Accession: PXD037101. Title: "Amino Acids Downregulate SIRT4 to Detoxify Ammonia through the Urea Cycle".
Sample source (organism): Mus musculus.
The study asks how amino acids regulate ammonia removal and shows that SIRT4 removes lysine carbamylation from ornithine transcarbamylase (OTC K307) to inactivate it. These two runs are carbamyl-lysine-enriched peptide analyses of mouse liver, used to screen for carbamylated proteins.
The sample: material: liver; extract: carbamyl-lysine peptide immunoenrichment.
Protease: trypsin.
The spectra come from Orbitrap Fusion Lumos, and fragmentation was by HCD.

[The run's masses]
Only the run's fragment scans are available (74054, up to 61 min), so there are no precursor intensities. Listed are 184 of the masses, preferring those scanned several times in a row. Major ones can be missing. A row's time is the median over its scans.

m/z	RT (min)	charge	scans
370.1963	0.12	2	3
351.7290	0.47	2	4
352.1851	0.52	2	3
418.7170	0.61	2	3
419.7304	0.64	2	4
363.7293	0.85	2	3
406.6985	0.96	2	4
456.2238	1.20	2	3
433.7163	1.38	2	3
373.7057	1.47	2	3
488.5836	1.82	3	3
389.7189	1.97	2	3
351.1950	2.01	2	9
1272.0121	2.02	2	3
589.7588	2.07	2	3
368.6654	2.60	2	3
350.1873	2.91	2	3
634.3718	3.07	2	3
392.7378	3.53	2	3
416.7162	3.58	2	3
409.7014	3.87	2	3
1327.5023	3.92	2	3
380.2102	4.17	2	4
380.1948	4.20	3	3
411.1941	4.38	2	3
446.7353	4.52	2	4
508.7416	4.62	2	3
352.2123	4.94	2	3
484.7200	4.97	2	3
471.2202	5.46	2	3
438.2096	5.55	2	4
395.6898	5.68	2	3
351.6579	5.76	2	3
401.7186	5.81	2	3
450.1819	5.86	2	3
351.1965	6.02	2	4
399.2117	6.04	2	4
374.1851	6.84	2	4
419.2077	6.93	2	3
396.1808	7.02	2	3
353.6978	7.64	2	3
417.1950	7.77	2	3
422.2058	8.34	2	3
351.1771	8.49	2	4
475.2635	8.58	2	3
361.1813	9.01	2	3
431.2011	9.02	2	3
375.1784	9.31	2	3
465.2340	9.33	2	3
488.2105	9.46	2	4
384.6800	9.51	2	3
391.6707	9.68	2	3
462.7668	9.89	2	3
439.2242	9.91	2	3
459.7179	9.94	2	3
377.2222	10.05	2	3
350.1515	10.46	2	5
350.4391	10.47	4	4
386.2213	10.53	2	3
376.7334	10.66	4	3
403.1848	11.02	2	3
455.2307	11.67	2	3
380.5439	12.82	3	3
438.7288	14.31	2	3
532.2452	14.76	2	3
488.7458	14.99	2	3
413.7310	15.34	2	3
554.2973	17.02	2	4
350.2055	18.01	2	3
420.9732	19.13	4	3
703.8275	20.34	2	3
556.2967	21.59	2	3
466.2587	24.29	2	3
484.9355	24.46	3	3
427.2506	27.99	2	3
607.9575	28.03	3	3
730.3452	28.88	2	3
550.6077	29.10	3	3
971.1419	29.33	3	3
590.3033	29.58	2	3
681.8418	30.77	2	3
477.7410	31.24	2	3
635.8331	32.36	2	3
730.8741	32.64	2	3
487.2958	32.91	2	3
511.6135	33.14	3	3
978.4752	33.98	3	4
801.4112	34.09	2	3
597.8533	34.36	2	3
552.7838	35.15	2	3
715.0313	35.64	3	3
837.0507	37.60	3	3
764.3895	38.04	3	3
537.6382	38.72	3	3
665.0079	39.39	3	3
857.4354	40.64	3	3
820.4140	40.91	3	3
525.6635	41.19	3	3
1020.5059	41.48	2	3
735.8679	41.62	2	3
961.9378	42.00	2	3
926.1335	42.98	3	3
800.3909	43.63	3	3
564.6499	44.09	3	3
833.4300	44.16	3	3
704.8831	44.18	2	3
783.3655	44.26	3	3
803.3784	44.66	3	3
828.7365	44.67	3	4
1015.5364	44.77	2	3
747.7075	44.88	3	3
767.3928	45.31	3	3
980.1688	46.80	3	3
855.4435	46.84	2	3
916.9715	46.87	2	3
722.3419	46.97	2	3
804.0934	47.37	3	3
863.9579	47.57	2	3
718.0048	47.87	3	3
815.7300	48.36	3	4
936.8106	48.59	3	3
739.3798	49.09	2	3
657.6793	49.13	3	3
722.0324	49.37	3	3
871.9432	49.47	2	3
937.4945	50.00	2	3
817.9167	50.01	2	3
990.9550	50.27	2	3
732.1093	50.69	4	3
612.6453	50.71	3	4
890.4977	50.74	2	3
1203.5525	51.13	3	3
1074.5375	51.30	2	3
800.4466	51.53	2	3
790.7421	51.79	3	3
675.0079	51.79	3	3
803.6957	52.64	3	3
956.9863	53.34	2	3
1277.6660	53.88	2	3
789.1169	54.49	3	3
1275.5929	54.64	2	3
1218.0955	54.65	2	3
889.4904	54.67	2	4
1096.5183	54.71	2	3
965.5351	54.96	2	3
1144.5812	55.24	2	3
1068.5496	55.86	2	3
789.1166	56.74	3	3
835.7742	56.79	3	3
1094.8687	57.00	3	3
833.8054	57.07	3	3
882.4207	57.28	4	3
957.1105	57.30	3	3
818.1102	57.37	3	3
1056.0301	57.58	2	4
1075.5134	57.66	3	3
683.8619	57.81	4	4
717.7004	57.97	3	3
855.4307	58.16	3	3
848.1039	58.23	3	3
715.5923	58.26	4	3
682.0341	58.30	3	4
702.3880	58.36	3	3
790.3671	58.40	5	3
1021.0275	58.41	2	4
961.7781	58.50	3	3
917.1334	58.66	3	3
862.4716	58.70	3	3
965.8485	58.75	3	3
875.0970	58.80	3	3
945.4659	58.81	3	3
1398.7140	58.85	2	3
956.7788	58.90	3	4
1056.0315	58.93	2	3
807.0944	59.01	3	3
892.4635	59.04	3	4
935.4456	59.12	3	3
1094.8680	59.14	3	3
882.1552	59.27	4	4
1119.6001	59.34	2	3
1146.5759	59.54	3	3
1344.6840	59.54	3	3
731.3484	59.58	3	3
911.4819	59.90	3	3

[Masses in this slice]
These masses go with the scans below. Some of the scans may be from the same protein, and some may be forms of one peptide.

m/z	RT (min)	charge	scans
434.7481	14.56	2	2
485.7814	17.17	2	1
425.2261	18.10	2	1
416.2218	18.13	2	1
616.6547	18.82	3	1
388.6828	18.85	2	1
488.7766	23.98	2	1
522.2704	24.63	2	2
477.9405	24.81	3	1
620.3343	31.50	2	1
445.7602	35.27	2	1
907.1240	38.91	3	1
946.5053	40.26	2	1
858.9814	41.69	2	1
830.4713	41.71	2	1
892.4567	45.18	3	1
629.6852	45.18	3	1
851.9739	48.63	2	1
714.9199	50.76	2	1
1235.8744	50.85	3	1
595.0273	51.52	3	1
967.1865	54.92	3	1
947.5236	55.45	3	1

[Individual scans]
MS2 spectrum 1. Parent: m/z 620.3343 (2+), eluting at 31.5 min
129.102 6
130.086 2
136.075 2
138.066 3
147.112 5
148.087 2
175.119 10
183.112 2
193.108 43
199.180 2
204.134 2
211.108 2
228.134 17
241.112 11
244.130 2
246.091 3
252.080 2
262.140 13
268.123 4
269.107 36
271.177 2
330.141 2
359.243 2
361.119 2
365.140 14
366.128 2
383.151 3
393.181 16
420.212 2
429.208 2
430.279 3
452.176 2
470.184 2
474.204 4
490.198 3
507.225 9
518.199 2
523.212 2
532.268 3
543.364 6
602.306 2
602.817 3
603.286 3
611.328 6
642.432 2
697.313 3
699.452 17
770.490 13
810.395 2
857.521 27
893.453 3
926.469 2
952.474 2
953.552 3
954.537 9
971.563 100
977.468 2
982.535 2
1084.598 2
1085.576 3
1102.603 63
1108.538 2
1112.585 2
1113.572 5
Top candidate: HMNSAGVLAALR
Estimated confidence: 0.99
Not ruled out: none found
Source protein: 3'(2'),5'-bisphosphate nucleotidase 1 (Bpnt1, Q9Z0S1)
What each peak is: 971.56 -> y10, 1102.60 -> y11, 269.11 -> b2, 857.52 -> y9, 228.13 -> internal-AGV, 699.45 -> y7, 365.14 -> b3-H2O, 770.49 -> y8, 241.11 -> a2, 175.12 -> y1, 954.54 -> y10-NH3, 611.33 -> parent-H2O++, 543.36 -> y5, 1085.58 -> y11-NH3, 697.31 -> b7, 430.28 -> y4, 953.55 -> y10-H2O, 246.09 -> internal-MN, 383.15 -> b3, 642.43 -> y6, 470.18 -> b4, 271.18 -> y2-NH3, 452.18 -> b4-H2O, 952.47 -> b10, 523.21 -> b5-H2O, 366.13 -> b3-NH3, 1084.60 -> y11-H2O, 330.14 -> internal-NSAG, 810.40 -> b8, 359.24 -> y3

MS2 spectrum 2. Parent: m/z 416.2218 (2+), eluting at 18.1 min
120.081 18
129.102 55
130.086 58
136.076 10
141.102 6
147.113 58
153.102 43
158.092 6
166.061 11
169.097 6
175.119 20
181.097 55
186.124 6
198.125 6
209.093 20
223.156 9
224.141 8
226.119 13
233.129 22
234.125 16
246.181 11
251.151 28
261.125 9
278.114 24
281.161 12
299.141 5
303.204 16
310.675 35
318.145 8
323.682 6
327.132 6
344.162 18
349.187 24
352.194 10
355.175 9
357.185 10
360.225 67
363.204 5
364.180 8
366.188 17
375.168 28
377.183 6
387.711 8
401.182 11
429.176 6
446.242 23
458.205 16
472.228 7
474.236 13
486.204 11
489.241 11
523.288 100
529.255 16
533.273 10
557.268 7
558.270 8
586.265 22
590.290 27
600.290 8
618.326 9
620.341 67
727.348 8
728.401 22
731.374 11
Top candidate: GAT[Dehydrated]PYGGVK
Estimated confidence: 0.90
Not ruled out: none found
Source protein: Acetyl-CoA acetyltransferase, mitochondrial (Acat1, Q8QZT1)
What each peak is: 523.29 -> y5, 360.23 -> y4, 620.34 -> y6, 130.09 -> y1-NH3, 147.11 -> y1, 129.10 -> y1-H2O, 310.68 -> y6++, 375.17 -> internal-PYGG, 278.11 -> internal-YGG, 586.27 -> b7, 344.16 -> internal-T[Dehydrated]PY, 303.20 -> y3, 474.24 -> internal-PYGGV, 246.18 -> y2, 401.18 -> internal-T[Dehydrated]PYG, 352.19 -> y7++, 136.08 -> Y immonium, 318.15 -> internal-PYG, 387.71 -> y8++, 558.27 -> a7, 377.18 -> internal-YGGV

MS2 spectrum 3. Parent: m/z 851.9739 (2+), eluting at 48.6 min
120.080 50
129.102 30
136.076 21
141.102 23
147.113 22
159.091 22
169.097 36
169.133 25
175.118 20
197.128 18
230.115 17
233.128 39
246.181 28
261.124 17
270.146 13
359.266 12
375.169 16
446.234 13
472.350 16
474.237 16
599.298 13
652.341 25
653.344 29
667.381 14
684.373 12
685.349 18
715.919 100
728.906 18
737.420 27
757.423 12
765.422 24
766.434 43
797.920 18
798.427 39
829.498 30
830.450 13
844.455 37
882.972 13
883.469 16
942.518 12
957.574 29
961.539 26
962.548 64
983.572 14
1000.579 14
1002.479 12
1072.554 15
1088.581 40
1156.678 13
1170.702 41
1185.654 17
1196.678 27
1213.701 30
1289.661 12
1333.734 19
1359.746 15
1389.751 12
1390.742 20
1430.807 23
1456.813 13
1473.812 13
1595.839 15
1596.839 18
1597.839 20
Top candidate: GATPYGGVK[Carbamyl]LEDLIVK
Estimated confidence: 0.85
Not ruled out: none found
Source protein: Acetyl-CoA acetyltransferase, mitochondrial (Acat1, Q8QZT1)
What each peak is: 829.50 -> y7, 1213.70 -> y11, 129.10 -> y1-H2O, 246.18 -> y2, 737.42 -> y13++, 1196.68 -> y11-NH3, 147.11 -> y1, 136.08 -> Y immonium, 728.91 -> y13-NH3++, 230.12 -> b3, 375.17 -> internal-PYGG, 472.35 -> y4, 474.24 -> internal-PYGGV, 1359.75 -> y12-NH3, 983.57 -> y8-NH3, 1156.68 -> y10, 1473.81 -> y13, 270.15 -> internal-ATP, 1456.81 -> y13-NH3, 359.27 -> y3

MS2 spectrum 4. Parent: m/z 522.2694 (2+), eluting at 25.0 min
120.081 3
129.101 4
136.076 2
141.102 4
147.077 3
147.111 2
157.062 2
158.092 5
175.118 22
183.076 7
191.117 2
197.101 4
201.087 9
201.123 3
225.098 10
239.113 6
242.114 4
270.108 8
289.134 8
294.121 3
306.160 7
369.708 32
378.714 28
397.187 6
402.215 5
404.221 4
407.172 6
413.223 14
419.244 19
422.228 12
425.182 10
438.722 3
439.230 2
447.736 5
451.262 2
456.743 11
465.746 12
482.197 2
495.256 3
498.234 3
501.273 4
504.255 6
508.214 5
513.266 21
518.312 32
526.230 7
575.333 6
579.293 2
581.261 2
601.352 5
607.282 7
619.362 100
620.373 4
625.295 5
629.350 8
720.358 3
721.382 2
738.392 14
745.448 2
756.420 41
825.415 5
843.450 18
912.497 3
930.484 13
Top candidate: [Acetyl]-ASSHTVLMR
Estimated confidence: 0.99
Not ruled out: none found
Source protein: 3'(2'),5'-bisphosphate nucleotidase 1 (Bpnt1, Q9Z0S1)
What each peak is: 619.36 -> y5, 756.42 -> y6, 369.71 -> y6-H2O++, 518.31 -> y4, 378.71 -> y6++, 175.12 -> y1, 513.27 -> parent-H2O++, 419.24 -> y3, 843.45 -> y7, 413.22 -> y7-H2O++, 930.48 -> y8, 422.23 -> y7++, 465.75 -> y8++, 456.74 -> y8-H2O++, 225.10 -> internal-SH, 425.18 -> b4, 201.09 -> b2, 289.13 -> y2-NH3, 270.11 -> b3-H2O, 607.28 -> b6-H2O, 306.16 -> y2, 526.23 -> b5, 183.08 -> b2-H2O, 239.11 -> internal-HT, 397.19 -> a4, 407.17 -> b4-H2O, 601.35 -> y5-H2O, 625.30 -> b6, 158.09 -> y1-NH3, 402.22 -> y3-NH3, 508.21 -> b5-H2O, 498.23 -> a5, 201.12 -> internal-TV

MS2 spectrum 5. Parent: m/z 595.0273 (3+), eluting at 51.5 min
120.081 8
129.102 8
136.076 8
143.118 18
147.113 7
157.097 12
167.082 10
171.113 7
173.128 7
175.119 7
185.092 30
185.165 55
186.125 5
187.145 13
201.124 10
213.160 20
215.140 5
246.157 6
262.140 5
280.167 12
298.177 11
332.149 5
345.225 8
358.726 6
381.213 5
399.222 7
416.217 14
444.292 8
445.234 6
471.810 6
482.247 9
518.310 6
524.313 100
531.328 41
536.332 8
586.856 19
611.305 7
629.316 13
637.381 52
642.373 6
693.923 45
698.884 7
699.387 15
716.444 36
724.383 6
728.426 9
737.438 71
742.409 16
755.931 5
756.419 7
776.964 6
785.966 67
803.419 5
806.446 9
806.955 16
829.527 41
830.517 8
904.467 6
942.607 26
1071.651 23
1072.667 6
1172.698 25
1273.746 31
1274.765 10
Top candidate: VLPSITTEILK[Carbamidomethyl]SVVAR
Estimated confidence: 0.90
Not ruled out: none found
Source protein: Prohibitin 1 (Phb1, P67778)
What each peak is: 524.31 -> y14+++, 737.44 -> y13++, 785.97 -> y14++, 185.17 -> a2, 637.38 -> y11++, 693.92 -> y12++, 829.53 -> y7, 531.33 -> y5, 716.44 -> y6, 1273.75 -> y11, 185.09 -> internal-PS, 942.61 -> y8, 1172.70 -> y10, 1071.65 -> y9, 213.16 -> b2, 586.86 -> y10++, 143.12 -> internal-VA-CO, 187.15 -> internal-IT-CO, 629.32 -> internal-PSITTE, 157.10 -> internal-PS-CO, 280.17 -> internal-LPS-H2O, 298.18 -> internal-LPS, 167.08 -> internal-PS-H2O, 201.12 -> internal-SI, 728.43 -> y13-H2O++, 444.29 -> y4, 345.23 -> y3, 536.33 -> y9++, 173.13 -> internal-SI-CO, 175.12 -> y1, 171.11 -> internal-VA, 399.22 -> internal-PSIT, 358.73 -> y6++, 471.81 -> y8++, 776.96 -> y14-H2O++, 445.23 -> internal-ITTE, 246.16 -> y2, 215.14 -> internal-IT, 332.15 -> internal-TTE

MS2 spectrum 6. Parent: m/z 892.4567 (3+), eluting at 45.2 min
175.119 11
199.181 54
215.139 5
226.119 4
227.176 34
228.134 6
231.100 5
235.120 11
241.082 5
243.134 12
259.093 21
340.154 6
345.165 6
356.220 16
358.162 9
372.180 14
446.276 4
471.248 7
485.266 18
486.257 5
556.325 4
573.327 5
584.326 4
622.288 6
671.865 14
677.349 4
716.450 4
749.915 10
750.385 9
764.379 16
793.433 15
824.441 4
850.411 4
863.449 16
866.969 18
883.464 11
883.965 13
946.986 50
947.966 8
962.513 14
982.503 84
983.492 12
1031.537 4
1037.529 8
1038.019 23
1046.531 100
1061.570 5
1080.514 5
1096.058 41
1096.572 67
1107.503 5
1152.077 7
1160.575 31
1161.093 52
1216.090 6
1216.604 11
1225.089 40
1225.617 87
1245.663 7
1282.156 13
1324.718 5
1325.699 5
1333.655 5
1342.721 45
Top candidate: LLEEVQAC[Carbamidomethyl]FSRPPSVVVSC[Carbamidomethyl]AGITR
Estimated confidence: 0.99
Not ruled out: none found
Source protein: (3R)-3-hydroxyacyl-CoA dehydrogenase (Hsd17b8, P50171)
What each peak is: 1046.53 -> y19++, 982.50 -> y18++, 199.18 -> a2, 946.99 -> y17++, 1342.72 -> y13, 1096.06 -> y20++, 1225.09 -> y22++, 227.18 -> b2, 1160.58 -> y21++, 1038.02 -> y19-NH3++, 259.09 -> internal-EE, 485.27 -> b4, 866.97 -> y16++, 764.38 -> y7, 356.22 -> b3, 863.45 -> y8, 793.43 -> y15++, 671.87 -> y13++, 372.18 -> internal-LEE, 962.51 -> y9, 243.13 -> internal-LE, 175.12 -> y1, 1216.60 -> y22-NH3++, 749.92 -> y14++, 358.16 -> internal-EEV, 1037.53 -> y19-H2O++, 471.25 -> internal-LEEV, 1245.66 -> y12, 1152.08 -> y21-NH3++, 228.13 -> internal-VQ, 1216.09 -> y22-H2O++, 340.15 -> internal-EEV-H2O, 241.08 -> internal-EE-H2O, 1061.57 -> y10, 1324.72 -> y13-H2O, 215.14 -> internal-IT, 1325.70 -> y13-NH3, 231.10 -> internal-EE-CO, 1333.66 -> b11, 677.35 -> y6, 446.28 -> y4, 584.33 -> b5

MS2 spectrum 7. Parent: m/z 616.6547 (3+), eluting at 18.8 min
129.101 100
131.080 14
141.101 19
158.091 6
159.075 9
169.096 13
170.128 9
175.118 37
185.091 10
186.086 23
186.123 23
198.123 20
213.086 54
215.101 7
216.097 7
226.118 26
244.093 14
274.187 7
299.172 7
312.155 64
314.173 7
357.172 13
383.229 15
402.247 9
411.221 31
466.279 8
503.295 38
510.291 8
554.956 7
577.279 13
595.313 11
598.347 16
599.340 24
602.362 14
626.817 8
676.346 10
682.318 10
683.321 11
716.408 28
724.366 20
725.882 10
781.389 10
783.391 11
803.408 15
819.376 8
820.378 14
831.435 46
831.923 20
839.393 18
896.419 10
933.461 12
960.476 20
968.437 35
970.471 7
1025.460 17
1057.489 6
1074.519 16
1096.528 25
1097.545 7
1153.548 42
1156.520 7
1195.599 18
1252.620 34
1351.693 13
Top candidate: GKPDVVVK[Carbamidomethyl]EDEEYKR
Estimated confidence: 0.75
Not ruled out: none found
Source protein: Acetyl-CoA acetyltransferase, mitochondrial (Acat1, Q8QZT1), if the peptide is right
What each peak is: 312.16 -> internal-PDV, 1153.55 -> y8, 175.12 -> y1, 968.44 -> y7, 1252.62 -> y9, 186.12 -> b2, 831.92 -> y13++, 724.37 -> y5, 839.39 -> y6, 577.28 -> y8++, 1351.69 -> y10, 169.10 -> b2-NH3, 783.39 -> y12++, 595.31 -> y4, 683.32 -> b12-NH3++, 676.35 -> y10++, 725.88 -> y11++, 626.82 -> y9++, 466.28 -> y3, 510.29 -> internal-PDVVV, 314.17 -> internal-DVV, 158.09 -> y1-NH3

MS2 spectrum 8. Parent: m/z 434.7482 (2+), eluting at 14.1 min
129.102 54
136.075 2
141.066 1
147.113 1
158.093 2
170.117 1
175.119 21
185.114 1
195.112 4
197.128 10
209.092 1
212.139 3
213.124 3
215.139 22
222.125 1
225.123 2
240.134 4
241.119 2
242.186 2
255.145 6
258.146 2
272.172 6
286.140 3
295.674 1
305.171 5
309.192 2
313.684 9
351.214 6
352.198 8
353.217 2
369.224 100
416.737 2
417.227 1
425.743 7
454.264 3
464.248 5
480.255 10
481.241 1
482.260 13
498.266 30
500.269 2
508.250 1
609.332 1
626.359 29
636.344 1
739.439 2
Top candidate: ELKEPPR
Estimated confidence: 0.99
Not ruled out: none found
Source protein: Dihydrofolate reductase (Dhfr, P00375)
What each peak is: 369.22 -> y3, 498.27 -> y4, 626.36 -> y5, 215.14 -> a2, 175.12 -> y1, 482.26 -> b4-H2O, 480.26 -> y4-H2O, 313.68 -> y5++, 352.20 -> y3-NH3, 425.74 -> parent-H2O++, 272.17 -> y2, 351.21 -> y3-H2O, 255.15 -> y2-NH3, 305.17 -> y5-NH3++, 240.13 -> internal-KE-H2O, 195.11 -> internal-PP, 242.19 -> internal-LK, 353.22 -> b3-H2O, 500.27 -> b4, 225.12 -> b2-H2O, 258.15 -> internal-KE, 158.09 -> y1-NH3, 739.44 -> y6, 609.33 -> y5-NH3, 481.24 -> y4-NH3

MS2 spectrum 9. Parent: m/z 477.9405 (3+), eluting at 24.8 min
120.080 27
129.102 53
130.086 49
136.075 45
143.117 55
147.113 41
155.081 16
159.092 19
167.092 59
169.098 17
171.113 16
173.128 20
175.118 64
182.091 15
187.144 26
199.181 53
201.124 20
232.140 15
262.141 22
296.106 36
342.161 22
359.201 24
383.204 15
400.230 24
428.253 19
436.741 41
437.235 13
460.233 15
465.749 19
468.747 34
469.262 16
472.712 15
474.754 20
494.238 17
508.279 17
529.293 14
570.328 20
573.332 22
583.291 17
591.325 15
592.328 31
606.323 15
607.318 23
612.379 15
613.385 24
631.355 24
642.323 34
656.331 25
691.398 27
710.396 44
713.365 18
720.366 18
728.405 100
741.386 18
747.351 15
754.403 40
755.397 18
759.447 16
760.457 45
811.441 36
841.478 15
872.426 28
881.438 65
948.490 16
Top candidate: AVSLLHTHTIPSR
Estimated confidence: 0.99
Not ruled out: none found
Source protein: Stalled ribosome sensor GCN1 (Gcn1, E9PVA8)
What each peak is: 175.12 -> y1, 143.12 -> a2, 710.40 -> y6, 811.44 -> y7, 359.20 -> y3, 631.36 -> y11++, 573.33 -> y5, 474.75 -> y8++, 465.75 -> y8-H2O++, 171.11 -> b2, 948.49 -> y8, 841.48 -> b8-H2O

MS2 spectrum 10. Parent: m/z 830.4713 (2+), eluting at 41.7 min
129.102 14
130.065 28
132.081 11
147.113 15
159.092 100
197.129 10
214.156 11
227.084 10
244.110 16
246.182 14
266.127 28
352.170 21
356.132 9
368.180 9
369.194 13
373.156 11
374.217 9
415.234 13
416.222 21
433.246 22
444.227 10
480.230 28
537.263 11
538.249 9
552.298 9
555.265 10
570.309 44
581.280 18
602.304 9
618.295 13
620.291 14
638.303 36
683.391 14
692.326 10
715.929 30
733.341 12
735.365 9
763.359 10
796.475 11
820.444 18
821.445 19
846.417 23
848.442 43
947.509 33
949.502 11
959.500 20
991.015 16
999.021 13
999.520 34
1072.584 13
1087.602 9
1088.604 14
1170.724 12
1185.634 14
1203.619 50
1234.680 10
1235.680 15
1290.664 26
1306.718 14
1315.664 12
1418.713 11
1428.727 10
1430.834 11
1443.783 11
Relative to scan 3, this peptide measures about 43.01 Da lighter. Recurring here: scan 3's y1 and y2. Shifted by that mass, divided by the ion's charge: that scan's y13 to 1430.83, y13++ to 715.93.
Top candidate: GATPYGGVKLEDLIVK
Estimated confidence: 0.90
Not ruled out: none found
Source protein: Acetyl-CoA acetyltransferase, mitochondrial (Acat1, Q8QZT1)
What each peak is: 715.93 -> y13++, 416.22 -> b9++, 147.11 -> y1, 129.10 -> y1-H2O, 246.18 -> y2, 1170.72 -> y11, 1430.83 -> y13
Further peaks fit a co-eluting peptide: VDHQTGPIVWGEPGTNGQHAFYQLIHQGTK, 4+, precursor 829.66. Ions: 433.25 -> y4, 683.39 -> y6, 796.48 -> y7, 1087.60 -> y9

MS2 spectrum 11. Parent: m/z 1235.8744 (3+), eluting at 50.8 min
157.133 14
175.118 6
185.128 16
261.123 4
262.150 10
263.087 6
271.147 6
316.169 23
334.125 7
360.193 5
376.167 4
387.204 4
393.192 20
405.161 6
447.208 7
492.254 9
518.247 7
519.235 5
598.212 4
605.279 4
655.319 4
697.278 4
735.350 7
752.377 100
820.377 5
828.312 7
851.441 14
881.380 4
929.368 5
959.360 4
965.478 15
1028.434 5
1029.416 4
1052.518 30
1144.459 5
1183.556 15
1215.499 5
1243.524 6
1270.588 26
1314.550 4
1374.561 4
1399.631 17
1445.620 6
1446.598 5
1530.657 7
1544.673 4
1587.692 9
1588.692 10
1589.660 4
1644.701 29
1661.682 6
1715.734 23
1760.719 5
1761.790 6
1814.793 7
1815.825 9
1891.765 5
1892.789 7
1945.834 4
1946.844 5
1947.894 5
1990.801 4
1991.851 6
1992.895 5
Top candidate: AIMMASQSLMC[Carbamidomethyl]GHQDVMVAGGMESMSNVPYVMSR
Estimated confidence: 0.99
Not ruled out: none found
Source protein: Acetyl-CoA acetyltransferase, mitochondrial (Acat1, Q8QZT1)
What each peak is: 752.38 -> y6, 1052.52 -> y9, 1644.70 -> y15, 1270.59 -> y11, 316.17 -> b3, 1715.73 -> y16, 393.19 -> y3, 1399.63 -> y12, 185.13 -> b2, 1183.56 -> y10, 965.48 -> y8, 851.44 -> y7, 157.13 -> a2, 262.15 -> y2, 1588.69 -> y14 isotope, 1587.69 -> y14, 492.25 -> y4, 518.25 -> b5, 735.35 -> y6-NH3, 447.21 -> b4, 334.13 -> internal-MMA, 1530.66 -> y13, 1814.79 -> y17, 175.12 -> y1, 405.16 -> internal-LMC[Carbamidomethyl], 263.09 -> internal-MM, 1661.68 -> b15, 1946.84 -> y18 isotope, 360.19 -> internal-VPY, 1891.77 -> b17, 820.38 -> b8, 655.32 -> y5, 261.12 -> internal-PY, 1945.83 -> y18, 376.17 -> y3-NH3, 605.28 -> b6

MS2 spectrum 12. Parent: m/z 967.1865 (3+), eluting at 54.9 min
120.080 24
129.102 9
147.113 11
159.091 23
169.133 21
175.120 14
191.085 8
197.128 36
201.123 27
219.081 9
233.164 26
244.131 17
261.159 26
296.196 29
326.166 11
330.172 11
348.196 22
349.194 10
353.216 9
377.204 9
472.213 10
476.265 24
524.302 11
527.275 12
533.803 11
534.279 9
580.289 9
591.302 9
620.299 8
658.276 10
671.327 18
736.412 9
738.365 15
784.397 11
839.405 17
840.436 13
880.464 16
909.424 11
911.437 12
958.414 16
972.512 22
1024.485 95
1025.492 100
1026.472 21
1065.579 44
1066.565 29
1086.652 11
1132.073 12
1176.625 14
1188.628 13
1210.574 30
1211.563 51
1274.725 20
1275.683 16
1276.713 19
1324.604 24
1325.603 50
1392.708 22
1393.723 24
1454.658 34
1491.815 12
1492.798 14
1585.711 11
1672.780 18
Top candidate: DIPVVIDADGLWLVAQ[Deamidated]QPALIHSYHK
Estimated confidence: 0.60
Not ruled out: DIPVVIDADGLWLVAQQ[Deamidated]PALIHSYHK 0.25
Source protein: ATP-dependent (S)-NAD(P)H-hydrate dehydratase (Naxd, Q9CZ42)
What each peak is under the best match: 1065.58 -> y9, 296.20 -> internal-PVV, 201.12 -> a2, 1393.72 -> y12, 476.27 -> y8-NH3++, 159.09 -> W immonium, 972.51 -> y17-H2O++, 671.33 -> y5, 880.46 -> y7-NH3, 1492.80 -> y13, 1176.63 -> y10-NH3, 1188.63 -> y21++, 1132.07 -> y20++, 147.11 -> y1, 784.40 -> y6, 524.30 -> b5, 326.17 -> b3, 129.10 -> y1-H2O

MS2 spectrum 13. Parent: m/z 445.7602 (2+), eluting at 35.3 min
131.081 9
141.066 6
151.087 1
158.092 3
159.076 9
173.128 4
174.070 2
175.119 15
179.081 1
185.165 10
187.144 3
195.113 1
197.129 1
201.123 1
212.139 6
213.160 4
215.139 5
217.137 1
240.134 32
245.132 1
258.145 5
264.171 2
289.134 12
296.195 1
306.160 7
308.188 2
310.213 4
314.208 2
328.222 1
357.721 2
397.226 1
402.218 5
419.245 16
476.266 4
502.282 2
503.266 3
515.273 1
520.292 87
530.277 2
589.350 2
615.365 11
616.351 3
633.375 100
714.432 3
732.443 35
Top candidate: GTVLTLMR
Estimated confidence: 0.99
Not ruled out: none found
Source protein: Mitochondrial carnitine/acylcarnitine carrier protein (Slc25a20, Q9Z2Z6)
What each peak is: 633.38 -> y5, 520.29 -> y4, 732.44 -> y6, 240.13 -> b3-H2O, 419.25 -> y3, 175.12 -> y1, 289.13 -> y2-NH3, 615.37 -> y5-H2O, 185.17 -> internal-VL-CO, 131.08 -> a2, 159.08 -> b2, 306.16 -> y2, 141.07 -> b2-H2O, 215.14 -> internal-LT, 258.15 -> b3, 402.22 -> y3-NH3, 173.13 -> internal-TV-CO, 310.21 -> internal-LTL-H2O, 213.16 -> internal-VL, 187.14 -> internal-LT-CO, 503.27 -> y4-NH3, 616.35 -> y5-NH3, 714.43 -> y6-H2O, 158.09 -> y1-NH3, 502.28 -> y4-H2O, 357.72 -> y6-H2O++, 308.19 -> y5-H2O++, 314.21 -> internal-TVL, 245.13 -> internal-LM, 217.14 -> internal-LM-CO, 201.12 -> internal-TV, 197.13 -> internal-LT-H2O, 328.22 -> internal-LTL, 296.20 -> internal-TVL-H2O

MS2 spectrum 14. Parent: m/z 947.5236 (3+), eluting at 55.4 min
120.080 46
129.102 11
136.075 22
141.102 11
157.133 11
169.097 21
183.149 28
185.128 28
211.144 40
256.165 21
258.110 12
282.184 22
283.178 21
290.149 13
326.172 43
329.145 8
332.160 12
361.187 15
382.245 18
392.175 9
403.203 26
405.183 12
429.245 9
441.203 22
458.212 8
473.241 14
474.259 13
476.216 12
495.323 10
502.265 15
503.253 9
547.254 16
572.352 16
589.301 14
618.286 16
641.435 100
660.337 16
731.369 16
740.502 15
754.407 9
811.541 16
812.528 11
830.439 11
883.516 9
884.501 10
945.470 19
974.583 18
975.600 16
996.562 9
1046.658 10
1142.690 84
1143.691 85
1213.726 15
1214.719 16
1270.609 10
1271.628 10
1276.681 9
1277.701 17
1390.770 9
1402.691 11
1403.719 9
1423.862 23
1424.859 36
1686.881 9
Top candidate: IAAFADAAVDPIDFPLAPAYAVPK[Carbamidomethyl]VLK
Estimated confidence: 0.70
Not ruled out: none found
Source protein: Acetyl-CoA acetyltransferase, mitochondrial (Acat1, Q8QZT1), if the peptide is right
What each peak is: 641.44 -> y5, 1143.69 -> y10 isotope, 1142.69 -> y10, 120.08 -> F immonium, 326.17 -> internal-DPI, 1424.86 -> y13 isotope, 185.13 -> b2, 1423.86 -> y13, 136.08 -> Y immonium, 256.17 -> b3, 945.47 -> b10, 382.25 -> internal-VPK[Carbamidomethyl], 731.37 -> b8, 660.34 -> b7, 811.54 -> y7, 1214.72 -> y11 isotope, 361.19 -> internal-AAFA, 502.27 -> internal-PAYAV, 1213.73 -> y11, 740.50 -> y6, 473.24 -> internal-PIDF, 589.30 -> b6, 290.15 -> internal-AAF, 332.16 -> internal-PAY, 258.11 -> internal-ADA, 830.44 -> b9, 157.13 -> a2, 129.10 -> y1-H2O, 429.25 -> internal-FPLA, 329.15 -> internal-ADAA

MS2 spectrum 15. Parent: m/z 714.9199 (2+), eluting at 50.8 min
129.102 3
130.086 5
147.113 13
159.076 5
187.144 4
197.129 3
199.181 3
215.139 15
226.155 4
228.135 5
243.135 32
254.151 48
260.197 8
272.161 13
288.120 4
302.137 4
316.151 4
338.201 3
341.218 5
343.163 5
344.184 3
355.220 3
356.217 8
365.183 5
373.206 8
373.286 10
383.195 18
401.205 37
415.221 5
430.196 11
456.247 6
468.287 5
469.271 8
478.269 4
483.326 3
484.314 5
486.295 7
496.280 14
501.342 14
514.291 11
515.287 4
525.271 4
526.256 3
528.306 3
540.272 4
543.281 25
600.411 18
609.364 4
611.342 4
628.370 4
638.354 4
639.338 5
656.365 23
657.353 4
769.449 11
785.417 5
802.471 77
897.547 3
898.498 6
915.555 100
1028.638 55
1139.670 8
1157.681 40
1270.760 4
Top candidate: GTIEILSDVQLIK
Estimated confidence: 0.99
Not ruled out: none found
Source protein: Large ribosomal subunit protein uL10 (Rplp0, P14869)
What each peak is: 915.56 -> y8, 802.47 -> y7, 1028.64 -> y9, 254.15 -> b3-H2O, 1157.68 -> y10, 401.21 -> b4, 243.14 -> internal-IE, 600.41 -> y5, 383.20 -> b4-H2O, 215.14 -> internal-TI, 496.28 -> b5-H2O, 501.34 -> y4, 272.16 -> b3, 147.11 -> y1, 514.29 -> b5, 430.20 -> internal-SDVQ, 373.29 -> y3, 356.22 -> internal-IEI, 260.20 -> y2, 1139.67 -> y10-H2O, 486.30 -> a5, 456.25 -> internal-DVQL, 130.09 -> y1-NH3, 343.16 -> internal-DVQ, 484.31 -> y4-NH3, 415.22 -> internal-LSDV, 228.14 -> internal-VQ, 159.08 -> b2, 341.22 -> internal-VQL, 316.15 -> internal-LSD, 302.14 -> internal-SDV, 187.14 -> internal-TI-CO, 609.36 -> b6-H2O, 1270.76 -> y11, 129.10 -> y1-H2O, 344.18 -> internal-TIE, 197.13 -> internal-TI-H2O, 897.55 -> y8-H2O

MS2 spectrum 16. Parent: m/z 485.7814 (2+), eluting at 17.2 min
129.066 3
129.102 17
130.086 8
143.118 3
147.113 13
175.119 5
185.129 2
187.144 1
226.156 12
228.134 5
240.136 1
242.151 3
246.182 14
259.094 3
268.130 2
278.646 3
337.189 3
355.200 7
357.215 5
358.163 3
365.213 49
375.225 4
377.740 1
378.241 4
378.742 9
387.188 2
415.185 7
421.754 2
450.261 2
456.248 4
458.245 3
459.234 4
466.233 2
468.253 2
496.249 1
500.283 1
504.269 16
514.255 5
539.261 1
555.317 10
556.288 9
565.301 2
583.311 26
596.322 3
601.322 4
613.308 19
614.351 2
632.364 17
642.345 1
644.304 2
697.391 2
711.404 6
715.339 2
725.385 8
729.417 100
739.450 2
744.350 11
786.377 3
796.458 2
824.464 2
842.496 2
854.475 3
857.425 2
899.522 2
Top candidate: AGIPKEEVK
Estimated confidence: 0.99
Not ruled out: none found
Source protein: Acetyl-CoA acetyltransferase, mitochondrial (Acat1, Q8QZT1)
What each peak is: 729.42 -> y6, 365.21 -> y6++, 583.31 -> internal-PKEEV, 632.36 -> y5, 129.10 -> y1-H2O, 504.27 -> y4, 246.18 -> y2, 147.11 -> y1, 226.16 -> internal-PK, 725.39 -> b7, 130.09 -> y1-NH3, 355.20 -> internal-PKE, 711.40 -> y6-H2O, 357.22 -> y3-H2O, 375.23 -> y3, 242.15 -> b3, 129.07 -> b2, 337.19 -> internal-PKE-H2O, 259.09 -> internal-EE, 358.16 -> internal-EEV, 899.52 -> y8, 450.26 -> y8++, 387.19 -> internal-KEE, 421.75 -> y7++, 842.50 -> y7, 614.35 -> y5-H2O, 697.39 -> a7

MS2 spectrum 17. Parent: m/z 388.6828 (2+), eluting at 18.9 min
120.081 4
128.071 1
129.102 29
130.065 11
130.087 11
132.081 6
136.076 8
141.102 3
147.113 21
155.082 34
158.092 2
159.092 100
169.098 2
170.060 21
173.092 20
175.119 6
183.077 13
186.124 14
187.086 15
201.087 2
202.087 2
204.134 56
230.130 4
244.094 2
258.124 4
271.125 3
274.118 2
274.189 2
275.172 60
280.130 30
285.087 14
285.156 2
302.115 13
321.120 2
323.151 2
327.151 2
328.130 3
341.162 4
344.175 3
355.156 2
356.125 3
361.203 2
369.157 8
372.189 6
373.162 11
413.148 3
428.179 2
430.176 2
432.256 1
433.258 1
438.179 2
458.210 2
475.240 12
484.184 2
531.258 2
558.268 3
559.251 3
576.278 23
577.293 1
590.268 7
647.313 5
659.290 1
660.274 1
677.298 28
Top candidate: EAWDAGK
Estimated confidence: 0.98
Not ruled out: none found
Source protein: Acetyl-CoA acetyltransferase, mitochondrial (Acat1, Q8QZT1)
What each peak is: 159.09 -> W immonium, 275.17 -> y3, 204.13 -> y2, 280.13 -> y5-NH3++, 129.10 -> y1-H2O, 576.28 -> y5, 147.11 -> y1, 173.09 -> a2, 186.12 -> y2-H2O, 302.12 -> internal-WD, 183.08 -> b2-H2O, 130.09 -> y1-NH3, 369.16 -> b3-H2O, 372.19 -> y4-H2O, 647.31 -> y6, 258.12 -> internal-AW, 230.13 -> internal-AW-CO, 559.25 -> y5-NH3, 558.27 -> y5-H2O, 201.09 -> b2, 484.18 -> b4-H2O, 244.09 -> internal-DAG, 274.12 -> internal-WD-CO

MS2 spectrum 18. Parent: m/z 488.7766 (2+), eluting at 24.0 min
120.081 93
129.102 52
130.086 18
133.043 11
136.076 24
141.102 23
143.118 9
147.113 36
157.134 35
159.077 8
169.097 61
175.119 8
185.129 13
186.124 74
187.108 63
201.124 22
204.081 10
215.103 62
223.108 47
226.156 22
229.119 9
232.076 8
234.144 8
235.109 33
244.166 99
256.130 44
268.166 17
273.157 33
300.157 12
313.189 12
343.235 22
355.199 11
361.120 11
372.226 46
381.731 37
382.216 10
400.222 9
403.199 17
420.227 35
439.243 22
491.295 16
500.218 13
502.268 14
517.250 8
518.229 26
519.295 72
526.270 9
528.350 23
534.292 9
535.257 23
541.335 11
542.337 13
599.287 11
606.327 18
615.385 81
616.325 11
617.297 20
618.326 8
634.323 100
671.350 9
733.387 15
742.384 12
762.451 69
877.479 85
Top candidate: VDFSK[Carbamidomethyl]VPK
Estimated confidence: 0.90
Not ruled out: none found
Source protein: Acetyl-CoA acetyltransferase, mitochondrial (Acat1, Q8QZT1)
What each peak is: 634.32 -> b5, 244.17 -> y2, 120.08 -> F immonium, 877.48 -> y7, 615.39 -> y5, 519.30 -> internal-FSK[Carbamidomethyl]V, 762.45 -> y6, 187.11 -> a2, 215.10 -> b2, 129.10 -> y1-H2O, 372.23 -> internal-SK[Carbamidomethyl]V, 381.73 -> y6++, 147.11 -> y1, 420.23 -> internal-FSK[Carbamidomethyl], 273.16 -> internal-SK[Carbamidomethyl], 235.11 -> internal-FS, 528.35 -> y4, 439.24 -> y7++, 343.24 -> y3, 226.16 -> y2-H2O, 617.30 -> b5-NH3, 130.09 -> y1-NH3, 606.33 -> a5, 733.39 -> b6

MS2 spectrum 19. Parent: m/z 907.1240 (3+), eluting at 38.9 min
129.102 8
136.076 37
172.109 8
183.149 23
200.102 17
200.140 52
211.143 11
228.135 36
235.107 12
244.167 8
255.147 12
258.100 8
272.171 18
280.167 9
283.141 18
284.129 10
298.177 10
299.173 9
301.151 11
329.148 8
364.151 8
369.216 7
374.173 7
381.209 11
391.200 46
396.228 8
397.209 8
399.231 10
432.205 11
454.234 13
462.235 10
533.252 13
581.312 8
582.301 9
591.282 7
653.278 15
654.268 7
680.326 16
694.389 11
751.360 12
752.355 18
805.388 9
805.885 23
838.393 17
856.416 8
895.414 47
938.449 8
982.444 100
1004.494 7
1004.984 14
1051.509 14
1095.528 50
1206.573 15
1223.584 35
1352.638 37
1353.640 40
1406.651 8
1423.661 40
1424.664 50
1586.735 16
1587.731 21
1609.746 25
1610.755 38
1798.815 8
Top candidate: QATLGAGLPISTPC[Carbamidomethyl]TTVNK[Carbamidomethyl]VC[Carbamidomethyl]ASGMK
Estimated confidence: 0.40
Not ruled out: none found
Source protein: Acetyl-CoA acetyltransferase, mitochondrial (Acat1, Q8QZT1), if the peptide is right
What each peak is: 1610.76 -> y14 isotope, 1609.75 -> y14, 752.36 -> y7, 283.14 -> b3-H2O, 200.10 -> b2, 653.28 -> y6, 1051.51 -> y9, 454.23 -> b5-NH3, 694.39 -> b8-H2O, 301.15 -> b3, 284.13 -> b3-NH3, 582.30 -> b7-NH3, 805.39 -> y14++, 172.11 -> a2, 129.10 -> y1-H2O, 397.21 -> b4-NH3, 396.23 -> b4-H2O, 581.31 -> b7-H2O, 1004.49 -> y18++

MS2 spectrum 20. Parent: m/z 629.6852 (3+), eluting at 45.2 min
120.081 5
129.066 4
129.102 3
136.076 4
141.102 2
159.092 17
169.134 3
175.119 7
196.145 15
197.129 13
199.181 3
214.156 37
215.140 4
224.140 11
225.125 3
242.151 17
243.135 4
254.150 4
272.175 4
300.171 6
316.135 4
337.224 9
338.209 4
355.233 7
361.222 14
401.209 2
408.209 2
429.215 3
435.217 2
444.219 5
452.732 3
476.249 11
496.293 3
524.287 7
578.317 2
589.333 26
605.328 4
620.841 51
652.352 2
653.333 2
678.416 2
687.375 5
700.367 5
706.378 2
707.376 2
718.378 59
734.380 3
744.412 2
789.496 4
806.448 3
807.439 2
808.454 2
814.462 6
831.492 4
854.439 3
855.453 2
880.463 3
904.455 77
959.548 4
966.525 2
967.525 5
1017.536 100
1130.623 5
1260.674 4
Top candidate: GTIEILSDVQLIK[Carbamidomethyl]TGDK
Estimated confidence: 0.35
Not ruled out: none found
Source protein: Large ribosomal subunit protein uL10 (Rplp0, P14869), if the peptide is right
What each peak is: 814.46 -> y7-NH3, 687.38 -> y12++, 1260.67 -> y11, 831.49 -> y7, 605.33 -> y5, 959.55 -> y8, 254.15 -> b3-H2O, 129.10 -> y1-H2O, 578.32 -> y10-H2O++, 401.21 -> b4, 808.45 -> y14++

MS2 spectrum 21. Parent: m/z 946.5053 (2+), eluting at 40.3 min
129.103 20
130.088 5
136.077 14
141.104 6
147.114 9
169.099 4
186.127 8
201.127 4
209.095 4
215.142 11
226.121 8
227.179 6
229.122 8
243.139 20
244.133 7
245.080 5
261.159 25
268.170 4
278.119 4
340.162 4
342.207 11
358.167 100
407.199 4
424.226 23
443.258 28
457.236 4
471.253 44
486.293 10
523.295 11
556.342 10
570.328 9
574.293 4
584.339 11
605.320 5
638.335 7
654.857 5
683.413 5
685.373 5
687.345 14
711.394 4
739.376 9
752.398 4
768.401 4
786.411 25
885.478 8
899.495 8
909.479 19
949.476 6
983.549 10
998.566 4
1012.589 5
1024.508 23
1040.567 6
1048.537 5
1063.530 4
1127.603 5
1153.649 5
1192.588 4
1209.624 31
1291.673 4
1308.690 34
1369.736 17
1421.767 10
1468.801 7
Top candidate: LEDLIVK[Carbamidomethyl]DGLTDVYNK
Estimated confidence: 0.90
Not ruled out: none found
Source protein: Acetyl-CoA acetyltransferase, mitochondrial (Acat1, Q8QZT1)
What each peak is: 358.17 -> b3, 471.25 -> b4, 1308.69 -> y11, 1209.62 -> y10, 443.26 -> a4, 261.16 -> y2, 1024.51 -> y9, 424.23 -> y3, 129.10 -> y1-H2O, 243.14 -> b2, 909.48 -> y8, 1369.74 -> b12, 136.08 -> Y immonium, 523.30 -> y4, 584.34 -> b5, 215.14 -> a2, 342.21 -> internal-DLI, 1421.77 -> y12, 556.34 -> a5, 983.55 -> b8, 147.11 -> y1, 739.38 -> y6, 229.12 -> internal-DL, 638.34 -> y5, 244.13 -> y2-NH3, 1468.80 -> b13, 1040.57 -> b9, 227.18 -> internal-LI, 683.41 -> b6, 1153.65 -> b10, 605.32 -> y10++, 245.08 -> internal-ED, 654.86 -> y11++, 130.09 -> y1-NH3, 685.37 -> b12++, 1192.59 -> y10-NH3, 407.20 -> y3-NH3, 201.13 -> internal-DL-CO, 1291.67 -> y11-NH3, 278.12 -> internal-YN, 711.39 -> y12++

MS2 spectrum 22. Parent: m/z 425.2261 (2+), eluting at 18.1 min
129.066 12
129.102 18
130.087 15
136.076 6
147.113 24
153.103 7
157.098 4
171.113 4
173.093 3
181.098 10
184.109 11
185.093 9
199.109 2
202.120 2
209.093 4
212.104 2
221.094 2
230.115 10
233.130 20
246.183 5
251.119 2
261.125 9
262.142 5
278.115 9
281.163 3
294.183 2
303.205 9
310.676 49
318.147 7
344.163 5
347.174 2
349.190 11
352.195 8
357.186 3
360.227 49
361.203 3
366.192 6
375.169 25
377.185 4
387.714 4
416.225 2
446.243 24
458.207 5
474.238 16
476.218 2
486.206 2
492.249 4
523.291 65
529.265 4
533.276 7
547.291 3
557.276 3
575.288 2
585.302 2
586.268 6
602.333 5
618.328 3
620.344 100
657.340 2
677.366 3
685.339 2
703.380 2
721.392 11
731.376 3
Against scan 2, this peptide measures about 18.01 Da heavier. The peaks in common include scan 2's y1, y2, y3, y4, y5, y6 and y6++. Moved by the same mass, divided by the ion's charge: scan 2's y7++ to 361.20.
Top candidate: GATPYGGVK
Estimated confidence: 0.99
Not ruled out: none found
Source protein: Acetyl-CoA acetyltransferase, mitochondrial (Acat1, Q8QZT1)
What each peak is: 620.34 -> y6, 523.29 -> y5, 360.23 -> y4, 310.68 -> y6++, 375.17 -> internal-PYGG, 147.11 -> y1, 233.13 -> internal-PY-CO, 129.10 -> y1-H2O, 474.24 -> internal-PYGGV, 130.09 -> y1-NH3, 129.07 -> b2, 721.39 -> y7, 230.12 -> b3, 181.10 -> internal-TP-H2O, 278.12 -> internal-YGG, 303.21 -> y3, 261.13 -> internal-PY, 352.20 -> y7-H2O++, 318.15 -> internal-PYG, 136.08 -> Y immonium, 586.27 -> b7-H2O, 246.18 -> y2, 157.10 -> internal-GV, 171.11 -> internal-TP-CO, 377.19 -> internal-YGGV, 387.71 -> y8-H2O++, 173.09 -> internal-AT, 361.20 -> y7++, 199.11 -> internal-TP, 416.23 -> parent-H2O++, 703.38 -> y7-H2O, 202.12 -> a3, 212.10 -> b3-H2O, 221.09 -> internal-YG, 685.34 -> b8-H2O

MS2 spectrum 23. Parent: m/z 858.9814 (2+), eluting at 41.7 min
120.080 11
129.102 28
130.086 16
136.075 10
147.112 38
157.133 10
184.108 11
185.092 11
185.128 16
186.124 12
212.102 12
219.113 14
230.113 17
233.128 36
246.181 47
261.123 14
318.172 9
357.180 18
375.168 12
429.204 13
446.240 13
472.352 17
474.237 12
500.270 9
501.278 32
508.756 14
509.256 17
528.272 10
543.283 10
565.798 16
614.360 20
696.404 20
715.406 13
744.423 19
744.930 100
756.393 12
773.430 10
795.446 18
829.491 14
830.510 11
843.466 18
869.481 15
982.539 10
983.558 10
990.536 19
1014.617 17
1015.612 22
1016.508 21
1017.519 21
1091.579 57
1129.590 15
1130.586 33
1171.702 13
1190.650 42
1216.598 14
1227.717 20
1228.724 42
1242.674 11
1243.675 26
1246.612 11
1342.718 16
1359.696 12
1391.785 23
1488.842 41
Against scan 10, this peptide measures about 57.02 Da heavier. The peaks in common include that scan's y1 and y2. Shifted by that mass, divided by the ion's charge: that scan's y11 to 1227.72, y13++ to 744.42.
Top candidate: GATPYGGVK[Carbamidomethyl]LEDLIVK
Estimated confidence: 0.75
Not ruled out: none found
Source protein: Acetyl-CoA acetyltransferase, mitochondrial (Acat1, Q8QZT1), if the peptide is right
What each peak is: 246.18 -> y2, 147.11 -> y1, 1130.59 -> b11, 501.28 -> b10++, 129.10 -> y1-H2O, 1227.72 -> y11, 614.36 -> y11++, 744.42 -> y13++, 230.11 -> b3, 472.35 -> y4, 1014.62 -> y8, 130.09 -> y1-NH3, 565.80 -> b11++, 829.49 -> y7, 474.24 -> internal-PYGGV, 375.17 -> internal-PYGG, 212.10 -> b3-H2O, 136.08 -> Y immonium

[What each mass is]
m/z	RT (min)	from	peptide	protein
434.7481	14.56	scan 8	ELKEPPR	Dhfr
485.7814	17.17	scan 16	AGIPKEEVK	Acat1
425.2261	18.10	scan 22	GATPYGGVK	Acat1
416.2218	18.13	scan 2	GAT[Dehydrated]PYGGVK	Acat1
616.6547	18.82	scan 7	GKPDVVVK[Carbamidomethyl]EDEEYKR (uncertain)	Acat1, if the peptide is right
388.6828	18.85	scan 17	EAWDAGK	Acat1
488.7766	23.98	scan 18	VDFSK[Carbamidomethyl]VPK	Acat1
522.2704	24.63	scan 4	[Acetyl]-ASSHTVLMR	Bpnt1
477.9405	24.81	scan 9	AVSLLHTHTIPSR	Gcn1
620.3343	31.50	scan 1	HMNSAGVLAALR	Bpnt1
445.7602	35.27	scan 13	GTVLTLMR	Slc25a20
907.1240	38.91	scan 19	QATLGAGLPISTPC[Carbamidomethyl]TTVNK[Carbamidomethyl]VC[Carbamidomethyl]ASGMK (only a guess)	Acat1, if the peptide is right
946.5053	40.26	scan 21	LEDLIVK[Carbamidomethyl]DGLTDVYNK	Acat1
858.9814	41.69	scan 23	GATPYGGVK[Carbamidomethyl]LEDLIVK (uncertain)	Acat1, if the peptide is right
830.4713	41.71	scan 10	GATPYGGVKLEDLIVK	Acat1
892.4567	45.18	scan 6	LLEEVQAC[Carbamidomethyl]FSRPPSVVVSC[Carbamidomethyl]AGITR	Hsd17b8
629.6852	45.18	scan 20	GTIEILSDVQLIK[Carbamidomethyl]TGDK (only a guess)	Rplp0, if the peptide is right
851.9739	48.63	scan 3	GATPYGGVK[Carbamyl]LEDLIVK	Acat1
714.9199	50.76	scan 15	GTIEILSDVQLIK	Rplp0
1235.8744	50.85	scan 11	AIMMASQSLMC[Carbamidomethyl]GHQDVMVAGGMESMSNVPYVMSR	Acat1
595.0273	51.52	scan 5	VLPSITTEILK[Carbamidomethyl]SVVAR	Phb1
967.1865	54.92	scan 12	DIPVVIDADGLWLVAQ[Deamidated]QPALIHSYHK (site uncertain)	Naxd
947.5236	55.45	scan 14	IAAFADAAVDPIDFPLAPAYAVPK[Carbamidomethyl]VLK (uncertain)	Acat1, if the peptide is right

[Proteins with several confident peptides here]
- Scans 1 and 4: 2 peptides of 3'(2'),5'-bisphosphate nucleotidase 1 (Bpnt1, Q9Z0S1). These scans cover residues 2-10 and 278-289 of its 308 residues.
- Scans 2, 3, 10, 11, 16, 17, 18, 21 and 22: 7 peptides of Acetyl-CoA acetyltransferase, mitochondrial (Acat1, Q8QZT1). These scans cover residues 76-84, 129-187, 221-227 and 256-263 of its 424 residues. Scans 7, 14, 19 and 23 may belong here too.